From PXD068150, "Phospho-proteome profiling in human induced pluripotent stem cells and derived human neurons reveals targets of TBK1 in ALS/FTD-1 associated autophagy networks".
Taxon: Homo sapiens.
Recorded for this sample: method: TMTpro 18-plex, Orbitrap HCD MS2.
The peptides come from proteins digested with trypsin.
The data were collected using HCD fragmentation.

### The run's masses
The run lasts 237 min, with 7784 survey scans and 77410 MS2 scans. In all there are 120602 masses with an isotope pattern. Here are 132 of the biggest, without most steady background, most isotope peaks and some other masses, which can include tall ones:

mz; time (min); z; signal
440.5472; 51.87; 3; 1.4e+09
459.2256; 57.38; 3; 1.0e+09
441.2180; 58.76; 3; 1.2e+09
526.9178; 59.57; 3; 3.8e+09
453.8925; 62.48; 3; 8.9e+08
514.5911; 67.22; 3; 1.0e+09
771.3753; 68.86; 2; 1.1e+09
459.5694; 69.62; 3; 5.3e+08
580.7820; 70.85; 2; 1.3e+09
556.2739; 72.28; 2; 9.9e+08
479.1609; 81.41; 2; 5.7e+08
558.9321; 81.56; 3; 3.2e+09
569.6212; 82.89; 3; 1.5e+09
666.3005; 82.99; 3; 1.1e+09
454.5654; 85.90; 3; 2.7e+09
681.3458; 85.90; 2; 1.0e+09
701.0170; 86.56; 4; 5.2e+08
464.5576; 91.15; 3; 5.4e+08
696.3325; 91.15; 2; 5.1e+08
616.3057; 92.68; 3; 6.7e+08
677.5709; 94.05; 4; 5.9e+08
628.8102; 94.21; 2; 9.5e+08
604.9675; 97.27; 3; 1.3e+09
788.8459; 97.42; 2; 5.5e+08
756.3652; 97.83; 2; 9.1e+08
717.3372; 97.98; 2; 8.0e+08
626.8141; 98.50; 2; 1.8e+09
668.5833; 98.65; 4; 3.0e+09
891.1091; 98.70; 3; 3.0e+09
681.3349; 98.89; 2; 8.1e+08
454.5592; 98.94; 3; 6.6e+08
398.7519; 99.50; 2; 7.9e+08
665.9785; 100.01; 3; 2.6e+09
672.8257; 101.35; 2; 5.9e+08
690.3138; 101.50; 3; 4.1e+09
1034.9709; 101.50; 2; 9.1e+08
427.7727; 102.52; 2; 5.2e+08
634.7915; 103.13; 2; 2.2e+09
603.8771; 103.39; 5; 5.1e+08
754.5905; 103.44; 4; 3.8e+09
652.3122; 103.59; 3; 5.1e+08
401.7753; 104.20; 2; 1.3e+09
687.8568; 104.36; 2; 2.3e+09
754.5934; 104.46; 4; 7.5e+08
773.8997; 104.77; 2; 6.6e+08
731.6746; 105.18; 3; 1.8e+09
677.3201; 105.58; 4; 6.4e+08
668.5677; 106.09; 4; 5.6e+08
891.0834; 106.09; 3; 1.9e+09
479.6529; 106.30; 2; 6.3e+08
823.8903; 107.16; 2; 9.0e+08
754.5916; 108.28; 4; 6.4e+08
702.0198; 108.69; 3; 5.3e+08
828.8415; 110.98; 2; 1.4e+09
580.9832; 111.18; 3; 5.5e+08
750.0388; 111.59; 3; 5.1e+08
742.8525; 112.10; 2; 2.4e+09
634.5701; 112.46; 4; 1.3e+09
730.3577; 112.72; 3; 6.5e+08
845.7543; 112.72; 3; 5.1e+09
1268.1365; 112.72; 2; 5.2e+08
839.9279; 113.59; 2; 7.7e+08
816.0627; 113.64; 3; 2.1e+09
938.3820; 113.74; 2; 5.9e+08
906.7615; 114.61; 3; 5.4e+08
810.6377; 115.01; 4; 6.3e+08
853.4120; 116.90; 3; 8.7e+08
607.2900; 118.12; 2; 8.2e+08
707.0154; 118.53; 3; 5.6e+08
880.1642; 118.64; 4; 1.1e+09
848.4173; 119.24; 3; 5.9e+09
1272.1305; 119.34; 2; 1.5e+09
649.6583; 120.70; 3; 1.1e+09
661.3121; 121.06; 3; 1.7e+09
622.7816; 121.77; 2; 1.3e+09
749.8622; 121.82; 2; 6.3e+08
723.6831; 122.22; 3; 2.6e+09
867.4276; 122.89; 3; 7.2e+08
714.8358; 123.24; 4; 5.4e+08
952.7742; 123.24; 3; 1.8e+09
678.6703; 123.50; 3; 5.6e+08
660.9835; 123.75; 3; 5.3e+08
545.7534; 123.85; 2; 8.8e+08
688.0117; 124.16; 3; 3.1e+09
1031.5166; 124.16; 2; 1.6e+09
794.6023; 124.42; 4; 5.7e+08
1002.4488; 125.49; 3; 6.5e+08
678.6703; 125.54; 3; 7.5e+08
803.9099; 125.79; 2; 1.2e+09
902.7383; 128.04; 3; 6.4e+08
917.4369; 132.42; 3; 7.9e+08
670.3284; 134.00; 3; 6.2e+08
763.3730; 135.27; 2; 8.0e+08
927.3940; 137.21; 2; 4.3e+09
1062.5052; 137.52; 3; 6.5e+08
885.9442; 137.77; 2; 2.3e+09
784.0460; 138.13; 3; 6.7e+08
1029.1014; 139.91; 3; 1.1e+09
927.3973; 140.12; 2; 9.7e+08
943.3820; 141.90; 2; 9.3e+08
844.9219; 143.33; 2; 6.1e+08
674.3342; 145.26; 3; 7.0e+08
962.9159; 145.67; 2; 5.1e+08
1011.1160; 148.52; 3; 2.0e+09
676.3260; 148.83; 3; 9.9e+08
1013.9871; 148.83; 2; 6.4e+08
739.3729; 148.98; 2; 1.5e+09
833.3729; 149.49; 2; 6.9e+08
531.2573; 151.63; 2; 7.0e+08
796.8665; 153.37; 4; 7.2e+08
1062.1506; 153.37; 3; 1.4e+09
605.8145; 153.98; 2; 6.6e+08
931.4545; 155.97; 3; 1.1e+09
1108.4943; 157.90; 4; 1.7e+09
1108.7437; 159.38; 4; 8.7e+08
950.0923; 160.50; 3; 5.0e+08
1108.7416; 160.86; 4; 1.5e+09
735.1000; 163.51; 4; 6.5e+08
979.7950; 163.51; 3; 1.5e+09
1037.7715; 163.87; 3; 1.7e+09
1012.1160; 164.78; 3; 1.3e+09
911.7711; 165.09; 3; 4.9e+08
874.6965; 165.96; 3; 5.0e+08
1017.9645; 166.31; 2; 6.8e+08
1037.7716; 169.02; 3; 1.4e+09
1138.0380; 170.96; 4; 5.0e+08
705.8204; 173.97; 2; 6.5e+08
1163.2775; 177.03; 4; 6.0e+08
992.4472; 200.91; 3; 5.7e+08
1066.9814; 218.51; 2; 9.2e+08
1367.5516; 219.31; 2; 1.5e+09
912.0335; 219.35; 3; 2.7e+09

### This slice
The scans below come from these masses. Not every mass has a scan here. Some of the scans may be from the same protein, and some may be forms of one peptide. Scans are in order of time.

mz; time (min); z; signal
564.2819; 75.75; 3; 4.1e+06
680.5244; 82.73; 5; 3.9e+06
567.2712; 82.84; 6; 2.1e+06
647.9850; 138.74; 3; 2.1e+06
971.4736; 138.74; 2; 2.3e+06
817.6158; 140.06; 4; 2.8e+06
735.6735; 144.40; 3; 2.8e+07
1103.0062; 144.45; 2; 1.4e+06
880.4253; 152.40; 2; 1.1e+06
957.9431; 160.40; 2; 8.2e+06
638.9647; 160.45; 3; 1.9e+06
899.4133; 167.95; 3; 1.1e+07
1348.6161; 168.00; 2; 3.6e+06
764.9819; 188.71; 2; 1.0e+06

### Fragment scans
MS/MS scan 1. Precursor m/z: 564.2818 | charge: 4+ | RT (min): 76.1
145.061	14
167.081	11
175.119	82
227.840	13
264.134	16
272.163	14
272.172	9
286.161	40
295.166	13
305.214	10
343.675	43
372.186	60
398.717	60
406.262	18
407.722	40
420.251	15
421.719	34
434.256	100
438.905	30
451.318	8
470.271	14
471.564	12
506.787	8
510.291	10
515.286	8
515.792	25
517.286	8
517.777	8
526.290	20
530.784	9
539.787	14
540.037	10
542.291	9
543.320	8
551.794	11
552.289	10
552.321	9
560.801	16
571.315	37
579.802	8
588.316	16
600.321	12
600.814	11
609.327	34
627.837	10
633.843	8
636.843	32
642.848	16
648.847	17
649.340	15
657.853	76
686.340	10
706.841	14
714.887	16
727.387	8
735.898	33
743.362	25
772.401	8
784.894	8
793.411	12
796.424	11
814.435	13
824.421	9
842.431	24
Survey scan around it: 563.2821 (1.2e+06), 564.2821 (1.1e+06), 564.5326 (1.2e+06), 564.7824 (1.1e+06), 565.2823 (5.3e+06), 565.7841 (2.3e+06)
Explained peaks: 175.119 (y_1) | 420.251 (y_7++) | 526.290 (y_9++) | 706.841 (y_12++) | 471.564 (y_12+++) | 784.894 (y_14++) | 434.256 (b_1) | 571.315 (b_2) | 286.161 (b_2++) | 686.340 (b_3) | 343.675 (b_3++) | 743.362 (b_4) | 372.186 (b_4++) | 842.431 (b_5) | 421.719 (b_5++) | 517.286 (y_9-H2O++) | 517.777 (y_9-NH3++) | 560.801 (y_10-H3PO4++) | 609.327 (y_11-H3PO4++) | 657.853 (y_12-H3PO4++) | 735.898 (y_14-H3PO4++) | 793.411 (y_15-H3PO4++) | 824.421 (b_5-H2O) | 406.262 (a_1) | 543.320 (a_2) | 814.435 (a_5) | 539.787 (precursor-H3PO4++++) | 305.214 (whole tag) | 540.037 (precursor-H3PO4++++ 13C)
Proposed peptide: (tmtpro)-EHN(deam)GVPPS(ph)PDRAPPSRR
Conf.: 90%

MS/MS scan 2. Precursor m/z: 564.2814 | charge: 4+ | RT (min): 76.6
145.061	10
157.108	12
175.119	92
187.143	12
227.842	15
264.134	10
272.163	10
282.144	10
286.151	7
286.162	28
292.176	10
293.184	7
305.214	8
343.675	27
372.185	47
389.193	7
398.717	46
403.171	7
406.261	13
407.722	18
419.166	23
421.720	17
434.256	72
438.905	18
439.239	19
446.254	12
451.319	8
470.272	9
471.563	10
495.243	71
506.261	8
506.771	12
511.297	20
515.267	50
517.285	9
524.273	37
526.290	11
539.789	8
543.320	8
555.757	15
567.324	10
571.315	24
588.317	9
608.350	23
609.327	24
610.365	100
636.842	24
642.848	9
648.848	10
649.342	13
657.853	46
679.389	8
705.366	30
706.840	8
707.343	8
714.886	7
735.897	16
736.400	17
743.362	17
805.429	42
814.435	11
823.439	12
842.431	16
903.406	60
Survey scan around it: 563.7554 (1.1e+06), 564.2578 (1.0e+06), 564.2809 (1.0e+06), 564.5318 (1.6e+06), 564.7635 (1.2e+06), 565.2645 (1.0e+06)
The same precursor as scan 1. Shared peaks include scan 1's b_4, b_4++, b_5, b_5++, y_1, y_9++, y_12++ and y_12+++.
Explained peaks: 175.119 (y_1) | 526.290 (y_9++) | 706.840 (y_12++) | 471.563 (y_12+++) | 434.256 (b_1) | 571.315 (b_2) | 286.162 (b_2++) | 343.675 (b_3++) | 743.362 (b_4) | 372.185 (b_4++) | 842.431 (b_5) | 421.720 (b_5++) | 157.108 (y_1-H2O) | 517.285 (y_9-H2O++) | 609.327 (y_11-H3PO4++) | 657.853 (y_12-H3PO4++) | 735.897 (y_14-H3PO4++) | 406.261 (a_1) | 543.320 (a_2) | 814.435 (a_5) | 539.789 (precursor-H3PO4++++) | 264.134 (internal-PPS-H2O) | 282.144 (internal-PPS) | 305.214 (whole tag) | 707.343 (y_12++ 13C) | 736.400 (y_14-H3PO4++ 13C)
Proposed peptide: (tmtpro)-EHN(deam)GVPPS(ph)PDRAPPSRR
Conf.: 55%

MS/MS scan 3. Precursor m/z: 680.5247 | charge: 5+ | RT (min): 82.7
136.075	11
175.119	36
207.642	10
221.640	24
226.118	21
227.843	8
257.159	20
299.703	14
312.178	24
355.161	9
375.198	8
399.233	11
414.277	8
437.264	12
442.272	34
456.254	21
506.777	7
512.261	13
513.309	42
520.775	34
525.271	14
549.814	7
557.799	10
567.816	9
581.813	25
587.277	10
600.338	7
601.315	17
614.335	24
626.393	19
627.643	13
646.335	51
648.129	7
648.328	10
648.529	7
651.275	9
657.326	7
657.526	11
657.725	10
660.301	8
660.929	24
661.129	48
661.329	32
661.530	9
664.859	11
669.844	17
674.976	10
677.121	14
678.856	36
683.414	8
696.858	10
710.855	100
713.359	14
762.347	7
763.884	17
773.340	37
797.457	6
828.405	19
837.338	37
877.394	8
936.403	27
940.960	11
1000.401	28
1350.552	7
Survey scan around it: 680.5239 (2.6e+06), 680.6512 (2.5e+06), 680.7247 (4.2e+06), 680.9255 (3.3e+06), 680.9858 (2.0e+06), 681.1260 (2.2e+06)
Explained peaks: 175.119 (y_1) | 312.178 (y_2) | 437.264 (y_4++) | 762.347 (y_10++) | 877.394 (y_12++) | 660.301 (y_14+++) | 525.271 (b_7++) | 581.813 (b_8++) | 646.335 (b_9++) | 710.855 (b_10++) | 557.799 (y_7-H3PO4++) | 601.315 (y_8-H3PO4++) | 669.844 (y_9-H3PO4++) | 713.359 (y_10-H3PO4++) | 763.884 (y_11-H3PO4++) | 828.405 (y_12-H3PO4++) | 940.960 (y_14-H3PO4++) | 660.929 (precursor-H3PO4^5) | 677.121 (precursor-NH3^5) | 355.161 (internal-EPQ) | 661.129 (precursor-H3PO4^5 13C) | 661.329 (precursor-H3PO4^5 13C2) | 661.530 (precursor-H3PO4^5 13C3)
Proposed peptide: (tmtpro)-ARPM(ox)EGSLEEPQETSHSGS(ph)DK(tmtpro)EHR
Conf.: 80%
Competing matches: (tmtpro)-ARPM(ox)EGSLEEPQETSHS(ph)GSDK(tmtpro)EHR (confidence 15%)
Likely co-fragmented peptide: (tmtpro)-HAIGNNEYGEM(ox)EAER (3+, m/z 680.65): 375.198 (y_3) | 513.309 (b_2) | 626.393 (b_3) | 651.275 (y_5) | 683.414 (b_4) | 797.457 (b_5) | 837.338 (y_7) | 1000.401 (y_8)

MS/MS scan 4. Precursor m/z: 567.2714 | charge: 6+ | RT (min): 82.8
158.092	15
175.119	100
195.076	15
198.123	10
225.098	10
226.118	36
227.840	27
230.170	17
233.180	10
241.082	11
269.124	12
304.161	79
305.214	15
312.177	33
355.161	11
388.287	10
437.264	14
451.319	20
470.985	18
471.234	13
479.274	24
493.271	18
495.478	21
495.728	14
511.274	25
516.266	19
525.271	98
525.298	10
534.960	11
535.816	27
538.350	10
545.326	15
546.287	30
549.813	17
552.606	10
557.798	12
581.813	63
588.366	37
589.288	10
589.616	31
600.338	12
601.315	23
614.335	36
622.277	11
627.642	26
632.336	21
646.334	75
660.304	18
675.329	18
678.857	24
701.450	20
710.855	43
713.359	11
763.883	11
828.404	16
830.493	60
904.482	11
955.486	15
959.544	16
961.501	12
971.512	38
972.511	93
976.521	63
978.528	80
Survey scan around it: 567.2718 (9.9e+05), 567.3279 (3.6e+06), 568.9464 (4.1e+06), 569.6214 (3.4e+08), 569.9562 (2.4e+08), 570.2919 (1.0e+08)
Explained peaks: 175.119 (y_1) | 312.177 (y_2) | 437.264 (y_4++) | 660.304 (y_14+++) | 525.271 (b_7++) | 581.813 (b_8++) | 646.334 (b_9++) | 710.855 (b_10++) | 158.092 (y_1-NH3) | 557.798 (y_7-H3PO4++) | 601.315 (y_8-H3PO4++) | 713.359 (y_10-H3PO4++) | 763.883 (y_11-H3PO4++) | 828.404 (y_12-H3PO4++) | 516.266 (b_7-H2O++) | 355.161 (internal-EPQ) | 305.214 (whole tag)
Proposed peptide: (tmtpro)-ARPM(ox)EGSLEEPQETSHSGS(ph)DK(tmtpro)EHR
Conf.: 65%
Competing matches: (tmtpro)-ARPM(ox)EGSLEEPQETSHS(ph)GSDK(tmtpro)EHR (confidence 30%); (tmtpro)-ARPM(ox)EGSLEEPQETS(ph)HSGSDK(tmtpro)EHR (confidence 5%)

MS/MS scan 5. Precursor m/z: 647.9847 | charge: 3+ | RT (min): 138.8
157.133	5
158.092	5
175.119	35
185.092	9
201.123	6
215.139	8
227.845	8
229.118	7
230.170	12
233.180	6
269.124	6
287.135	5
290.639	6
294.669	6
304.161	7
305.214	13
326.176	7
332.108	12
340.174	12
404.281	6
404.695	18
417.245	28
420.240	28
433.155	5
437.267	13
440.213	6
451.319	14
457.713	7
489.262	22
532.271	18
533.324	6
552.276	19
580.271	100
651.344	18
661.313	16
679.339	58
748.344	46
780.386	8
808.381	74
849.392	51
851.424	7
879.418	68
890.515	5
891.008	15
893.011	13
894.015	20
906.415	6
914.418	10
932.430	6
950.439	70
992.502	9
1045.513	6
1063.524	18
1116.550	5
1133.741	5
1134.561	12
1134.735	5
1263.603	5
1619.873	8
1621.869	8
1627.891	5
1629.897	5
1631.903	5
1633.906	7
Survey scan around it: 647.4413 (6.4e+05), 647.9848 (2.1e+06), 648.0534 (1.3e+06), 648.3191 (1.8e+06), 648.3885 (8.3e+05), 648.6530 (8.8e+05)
Explained peaks: 175.119 (y_1) | 304.161 (y_2) | 417.245 (y_3) | 532.271 (y_4) | 661.313 (y_5) | 748.344 (y_6) | 849.392 (y_7) | 950.439 (y_8) | 1063.524 (y_9) | 1134.561 (y_10) | 1263.603 (y_11) | 420.240 (b_1) | 580.271 (b_2) | 679.339 (b_3) | 808.381 (b_4) | 879.418 (b_5) | 992.502 (b_6) | 158.092 (y_1-NH3) | 287.135 (y_2-NH3) | 932.430 (y_8-H2O) | 1045.513 (y_9-H2O) | 1116.550 (y_10-H2O) | 552.276 (a_2) | 651.344 (a_3) | 780.386 (a_4) | 851.424 (a_5) | 201.123 (internal-VE-CO) | 215.139 (internal-LT) | 229.118 (internal-VE) | 332.108 (internal-SED) | 433.155 (internal-TSED) | 305.214 (whole tag)
Proposed peptide: (tmtpro)-DC(cam)VEALTTSEDIER
Conf.: 99%

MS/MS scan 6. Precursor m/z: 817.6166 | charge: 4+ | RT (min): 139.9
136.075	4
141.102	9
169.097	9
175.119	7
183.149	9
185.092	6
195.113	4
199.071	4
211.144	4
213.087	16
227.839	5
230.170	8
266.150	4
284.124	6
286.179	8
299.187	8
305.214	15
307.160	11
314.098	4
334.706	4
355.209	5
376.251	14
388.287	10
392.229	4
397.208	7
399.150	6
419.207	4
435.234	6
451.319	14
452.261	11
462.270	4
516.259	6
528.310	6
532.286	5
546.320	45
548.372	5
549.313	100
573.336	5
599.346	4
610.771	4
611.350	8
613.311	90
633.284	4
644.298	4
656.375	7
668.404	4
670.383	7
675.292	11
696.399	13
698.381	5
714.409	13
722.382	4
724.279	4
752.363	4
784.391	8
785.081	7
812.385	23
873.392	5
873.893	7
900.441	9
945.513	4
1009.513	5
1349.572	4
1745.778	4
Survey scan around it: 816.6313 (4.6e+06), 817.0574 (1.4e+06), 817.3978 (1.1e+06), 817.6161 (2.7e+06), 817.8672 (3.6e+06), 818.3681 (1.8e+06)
Explained peaks: 175.119 (y_1) | 419.207 (y_3) | 516.259 (y_4) | 613.311 (y_5) | 307.160 (y_5++) | 1009.513 (y_9) | 376.251 (b_1) | 644.298 (b_3) | 812.385 (b_5) | 355.209 (y_3-CH4SO) | 452.261 (y_4-CH4SO) | 549.313 (y_5-CH4SO) | 945.513 (y_9-CH4SO) | 546.320 (b_3-H3PO4) | 714.409 (b_5-H3PO4) | 784.391 (a_5) | 266.150 (internal-PAP) | 284.124 (internal-APD) | 397.208 (internal-PLAD) | 399.150 (internal-PDAD) | 722.382 (internal-C(cam)K(tmtpro)E) | 305.214 (whole tag)
Proposed peptide: (tmtpro)-ATS(ph)PAPDADS(ph)C(cam)C(cam)K(tmtpro)EPLADPPPM(ox)R
Conf.: 80%
Competing matches: (tmtpro)-AT(ph)SPAPDADS(ph)C(cam)C(cam)K(tmtpro)EPLADPPPM(ox)R (confidence 10%)

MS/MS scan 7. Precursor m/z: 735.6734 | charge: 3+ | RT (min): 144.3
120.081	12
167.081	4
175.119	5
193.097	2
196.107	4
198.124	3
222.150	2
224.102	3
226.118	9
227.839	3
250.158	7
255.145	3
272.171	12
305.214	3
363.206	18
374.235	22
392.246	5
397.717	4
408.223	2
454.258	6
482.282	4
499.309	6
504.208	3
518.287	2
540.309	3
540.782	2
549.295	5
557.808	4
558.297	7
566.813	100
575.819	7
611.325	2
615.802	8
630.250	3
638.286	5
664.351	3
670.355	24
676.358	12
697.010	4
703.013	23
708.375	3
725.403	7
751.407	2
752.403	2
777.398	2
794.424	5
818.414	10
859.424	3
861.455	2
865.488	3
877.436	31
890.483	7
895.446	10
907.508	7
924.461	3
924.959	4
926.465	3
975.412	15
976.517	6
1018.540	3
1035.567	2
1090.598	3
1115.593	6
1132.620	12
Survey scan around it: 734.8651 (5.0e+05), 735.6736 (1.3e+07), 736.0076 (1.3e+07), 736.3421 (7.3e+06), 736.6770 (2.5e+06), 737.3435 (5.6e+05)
Explained peaks: 175.119 (y_1) | 272.171 (y_2) | 499.309 (y_4) | 250.158 (y_4++) | 725.403 (y_6) | 363.206 (y_6++) | 615.802 (y_10++) | 975.412 (b_6) | 255.145 (y_2-NH3) | 482.282 (y_4-NH3) | 611.325 (y_5-NH3) | 708.375 (y_6-NH3) | 794.424 (y_7-H3PO4) | 397.717 (y_7-H3PO4++) | 907.508 (y_8-H3PO4) | 454.258 (y_8-H3PO4++) | 1035.567 (y_9-H3PO4) | 518.287 (y_9-H3PO4++) | 1132.620 (y_10-H3PO4) | 566.813 (y_10-H3PO4++) | 818.414 (y_15-H3PO4++) | 638.286 (b_3-H2O) | 877.436 (b_6-H3PO4) | 703.013 (precursor-H3PO4+++) | 198.124 (internal-PQ-CO) | 226.118 (internal-PQ) | 504.208 (internal-PSFGD) | 120.081 (immonium F) | 305.214 (whole tag)
Proposed peptide: (tmtpro)-S(ph)PSFGDPQLS(ph)PEARPR
Conf.: 90%
Competing matches: (tmtpro)-SPS(ph)FGDPQLS(ph)PEARPR (confidence 5%)

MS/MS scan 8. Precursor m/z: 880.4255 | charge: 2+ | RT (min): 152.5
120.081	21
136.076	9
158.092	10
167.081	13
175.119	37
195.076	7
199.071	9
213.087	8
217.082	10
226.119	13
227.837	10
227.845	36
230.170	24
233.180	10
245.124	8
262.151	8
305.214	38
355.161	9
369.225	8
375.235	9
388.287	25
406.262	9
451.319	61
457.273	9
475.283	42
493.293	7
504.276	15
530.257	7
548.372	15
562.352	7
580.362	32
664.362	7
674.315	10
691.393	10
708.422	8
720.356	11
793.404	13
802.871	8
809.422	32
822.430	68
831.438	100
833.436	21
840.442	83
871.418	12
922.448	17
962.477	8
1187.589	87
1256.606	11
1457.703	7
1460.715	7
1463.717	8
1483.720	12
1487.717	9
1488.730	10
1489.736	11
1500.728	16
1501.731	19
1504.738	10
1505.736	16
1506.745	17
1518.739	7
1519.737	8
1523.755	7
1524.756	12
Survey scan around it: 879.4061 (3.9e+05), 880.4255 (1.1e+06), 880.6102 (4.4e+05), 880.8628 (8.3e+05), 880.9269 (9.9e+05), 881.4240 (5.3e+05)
Explained peaks: 175.119 (y_1) | 262.151 (y_2) | 375.235 (y_3) | 504.276 (y_4) | 720.356 (y_6) | 833.436 (y_7) | 962.477 (y_8) | 1187.589 (y_10) | 406.262 (b_1) | 158.092 (y_1-NH3) | 245.124 (y_2-NH3) | 1256.606 (y_11-H3PO4) | 475.283 (b_2-H3PO4) | 831.438 (precursor-H3PO4++) | 871.418 (precursor-H2O++) | 355.161 (internal-PQE) | 305.214 (whole tag)
Proposed peptide: (tmtpro)-TS(ph)PQELSEELSR
Conf.: 99%

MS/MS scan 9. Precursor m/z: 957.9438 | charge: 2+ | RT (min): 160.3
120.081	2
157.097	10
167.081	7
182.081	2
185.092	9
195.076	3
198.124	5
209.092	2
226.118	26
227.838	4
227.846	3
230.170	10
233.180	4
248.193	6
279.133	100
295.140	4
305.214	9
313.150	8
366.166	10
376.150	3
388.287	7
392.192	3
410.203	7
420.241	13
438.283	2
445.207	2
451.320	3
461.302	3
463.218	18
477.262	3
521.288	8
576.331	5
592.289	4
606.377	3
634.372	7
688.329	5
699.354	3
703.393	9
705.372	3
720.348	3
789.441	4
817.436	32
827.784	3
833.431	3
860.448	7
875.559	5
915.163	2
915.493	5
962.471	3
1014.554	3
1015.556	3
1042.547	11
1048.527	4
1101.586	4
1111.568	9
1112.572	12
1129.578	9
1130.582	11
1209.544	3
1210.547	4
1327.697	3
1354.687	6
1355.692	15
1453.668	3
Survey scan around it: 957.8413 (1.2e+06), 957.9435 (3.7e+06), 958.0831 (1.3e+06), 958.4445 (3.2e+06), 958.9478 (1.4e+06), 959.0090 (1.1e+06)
Explained peaks: 182.081 (y_1) | 279.133 (y_2) | 366.166 (y_3) | 463.218 (y_4) | 688.329 (y_6) | 420.241 (b_1) | 521.288 (b_2) | 634.372 (b_3) | 445.207 (y_4-H2O) | 703.393 (b_4-H3PO4) | 817.436 (b_5-H3PO4) | 1042.547 (b_7-H3PO4) | 1129.578 (b_8-H3PO4) | 1209.544 (b_8-H2O) | 1354.687 (b_10-H3PO4) | 606.377 (a_3) | 157.097 (internal-SP-CO) | 167.081 (internal-SP-H2O) | 185.092 (internal-SP) | 198.124 (internal-PQ-CO) | 226.118 (internal-PQ) | 295.140 (internal-PQS-H2O) | 313.150 (internal-PQS) | 410.203 (internal-PQSP) | 305.214 (whole tag) | 1130.582 (b_8-H3PO4 13C)
Proposed peptide: (tmtpro)-DTLS(ph)NPQSPQPSPY
Conf.: 90%
Competing matches: (tmtpro)-DTLSNPQS(ph)PQPSPY (confidence 5%)

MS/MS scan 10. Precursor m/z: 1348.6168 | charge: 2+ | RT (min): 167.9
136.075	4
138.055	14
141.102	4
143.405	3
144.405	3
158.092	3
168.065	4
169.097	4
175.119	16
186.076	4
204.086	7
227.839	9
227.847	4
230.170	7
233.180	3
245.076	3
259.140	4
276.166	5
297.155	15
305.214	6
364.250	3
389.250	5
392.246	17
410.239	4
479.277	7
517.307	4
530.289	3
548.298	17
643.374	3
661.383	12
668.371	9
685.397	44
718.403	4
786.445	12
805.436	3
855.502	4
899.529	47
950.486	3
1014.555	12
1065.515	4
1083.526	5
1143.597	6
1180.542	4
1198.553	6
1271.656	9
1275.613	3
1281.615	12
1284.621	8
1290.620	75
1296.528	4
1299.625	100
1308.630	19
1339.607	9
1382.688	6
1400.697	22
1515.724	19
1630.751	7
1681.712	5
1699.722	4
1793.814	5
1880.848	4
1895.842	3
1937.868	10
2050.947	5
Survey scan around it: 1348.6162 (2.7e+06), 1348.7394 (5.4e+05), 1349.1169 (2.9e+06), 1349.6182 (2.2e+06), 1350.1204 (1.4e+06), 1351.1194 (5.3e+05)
Explained peaks: 175.119 (y_1) | 276.166 (y_2) | 389.250 (y_3) | 517.307 (y_4) | 685.397 (y_6) | 786.445 (y_7) | 899.529 (y_8) | 1014.555 (y_9) | 1143.597 (y_10) | 1271.656 (y_11) | 1400.697 (y_12) | 1515.724 (y_13) | 1630.751 (y_14) | 1793.814 (y_15) | 1880.848 (y_16) | 1937.868 (y_17) | 2050.947 (y_18) | 392.246 (b_1) | 479.277 (b_2) | 1296.528 (b_9) | 158.092 (y_1-NH3) | 259.140 (y_2-NH3) | 668.371 (y_6-NH3) | 1382.688 (y_12-H2O) | 548.298 (b_3-H3PO4) | 661.383 (b_4-H3PO4) | 718.403 (b_5-H3PO4) | 805.436 (b_6-H3PO4) | 1083.526 (b_8-H3PO4) | 1198.553 (b_9-H3PO4) | 1699.722 (b_13-H3PO4) | 364.250 (a_1) | 1299.625 (precursor-H3PO4++) | 1339.607 (precursor-H2O++) | 141.102 (internal-PA-CO) | 169.097 (internal-PA) | 245.076 (internal-DE) | 297.155 (internal-PAQ) | 410.239 (internal-PAQL) | 136.075 (immonium Y) | 305.214 (whole tag)
Proposed peptide: (tmtpro)-SSS(ph)LGSYDDEQEDLTPAQLTR
Conf.: 98%

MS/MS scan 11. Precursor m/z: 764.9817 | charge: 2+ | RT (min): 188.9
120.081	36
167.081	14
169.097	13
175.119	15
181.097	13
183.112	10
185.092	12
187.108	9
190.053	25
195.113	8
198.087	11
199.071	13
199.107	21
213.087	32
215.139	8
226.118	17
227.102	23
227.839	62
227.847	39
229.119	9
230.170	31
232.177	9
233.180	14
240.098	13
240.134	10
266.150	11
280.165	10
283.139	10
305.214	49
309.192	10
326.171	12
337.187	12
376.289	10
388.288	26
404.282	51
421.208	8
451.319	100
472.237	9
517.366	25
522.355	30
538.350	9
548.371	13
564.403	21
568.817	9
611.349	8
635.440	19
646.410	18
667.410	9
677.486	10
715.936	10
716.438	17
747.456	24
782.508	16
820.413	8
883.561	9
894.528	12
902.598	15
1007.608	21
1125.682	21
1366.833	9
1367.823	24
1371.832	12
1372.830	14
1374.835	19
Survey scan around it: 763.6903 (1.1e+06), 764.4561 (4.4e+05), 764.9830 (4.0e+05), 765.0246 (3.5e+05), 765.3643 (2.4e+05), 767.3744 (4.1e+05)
Explained peaks: 451.319 (y_1) | 522.355 (y_2) | 635.440 (y_3) | 782.508 (y_4) | 883.561 (y_5) | 1125.682 (y_7) | 404.282 (b_1) | 517.366 (b_2) | 646.410 (b_3) | 747.456 (b_4) | 894.528 (b_5) | 1007.608 (b_6) | 376.289 (a_1) | 120.081 (immonium F) | 305.214 (whole tag)
Proposed peptide: (tmtpro)-VLETFLAK(tmtpro)
Conf.: 99%

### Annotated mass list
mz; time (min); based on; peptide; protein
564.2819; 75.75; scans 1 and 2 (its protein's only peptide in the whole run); (tmtpro)-EHN(deam)GVPPS(ph)PDRAPPSRR; KDF1 (or a close relative) (rests on one peptide)
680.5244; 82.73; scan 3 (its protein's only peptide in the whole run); (tmtpro)-ARPM(ox)EGSLEEPQETSHSGS(ph)DK(tmtpro)EHR (site uncertain); UPF3A (rests on one peptide)
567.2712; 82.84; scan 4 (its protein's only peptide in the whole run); (tmtpro)-ARPM(ox)EGSLEEPQETSHSGS(ph)DK(tmtpro)EHR (site uncertain); UPF3A (rests on one peptide)
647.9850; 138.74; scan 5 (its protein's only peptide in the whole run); (tmtpro)-DC(cam)VEALTTSEDIER; TELO2 (rests on one peptide)
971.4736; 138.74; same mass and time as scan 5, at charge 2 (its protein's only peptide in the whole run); (tmtpro)-DC(cam)VEALTTSEDIER; TELO2 (rests on one peptide)
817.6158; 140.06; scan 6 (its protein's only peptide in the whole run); (tmtpro)-ATS(ph)PAPDADS(ph)C(cam)C(cam)K(tmtpro)EPLADPPPM(ox)R (site uncertain); KDF1 (or a close relative) (rests on one peptide)
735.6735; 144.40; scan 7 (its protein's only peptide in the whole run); (tmtpro)-S(ph)PSFGDPQLS(ph)PEARPR (site uncertain); SVIL (rests on one peptide)
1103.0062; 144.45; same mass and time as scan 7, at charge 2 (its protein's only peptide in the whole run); (tmtpro)-S(ph)PSFGDPQLS(ph)PEARPR (site uncertain); SVIL (rests on one peptide)
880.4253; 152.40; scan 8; (tmtpro)-TS(ph)PQELSEELSR; NEDD4L
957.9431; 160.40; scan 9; (tmtpro)-DTLS(ph)NPQSPQPSPY (site uncertain); NEDD4L
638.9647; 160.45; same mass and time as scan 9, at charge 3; (tmtpro)-DTLS(ph)NPQSPQPSPY (site uncertain); NEDD4L
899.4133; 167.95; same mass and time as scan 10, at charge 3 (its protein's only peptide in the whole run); (tmtpro)-SSS(ph)LGSYDDEQEDLTPAQLTR; FAM13A (rests on one peptide)
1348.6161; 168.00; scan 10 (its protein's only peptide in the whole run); (tmtpro)-SSS(ph)LGSYDDEQEDLTPAQLTR; FAM13A (rests on one peptide)
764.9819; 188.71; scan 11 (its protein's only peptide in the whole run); (tmtpro)-VLETFLAK(tmtpro); TRIM25 (rests on one peptide)

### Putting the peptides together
- Scans 1 and 6: 2 peptides of Keratinocyte differentiation factor 1 (KDF1, Q8NAX2). These scans cover residues 130-146 and 177-199 of its 398 residues. Scan 2 may belong here too.
- Scans 8 and 9: 2 peptides of E3 ubiquitin-protein ligase NEDD4-like (NEDD4L, Q96PU5). These scans cover residues 302-313 and 472-485 of its 975 residues.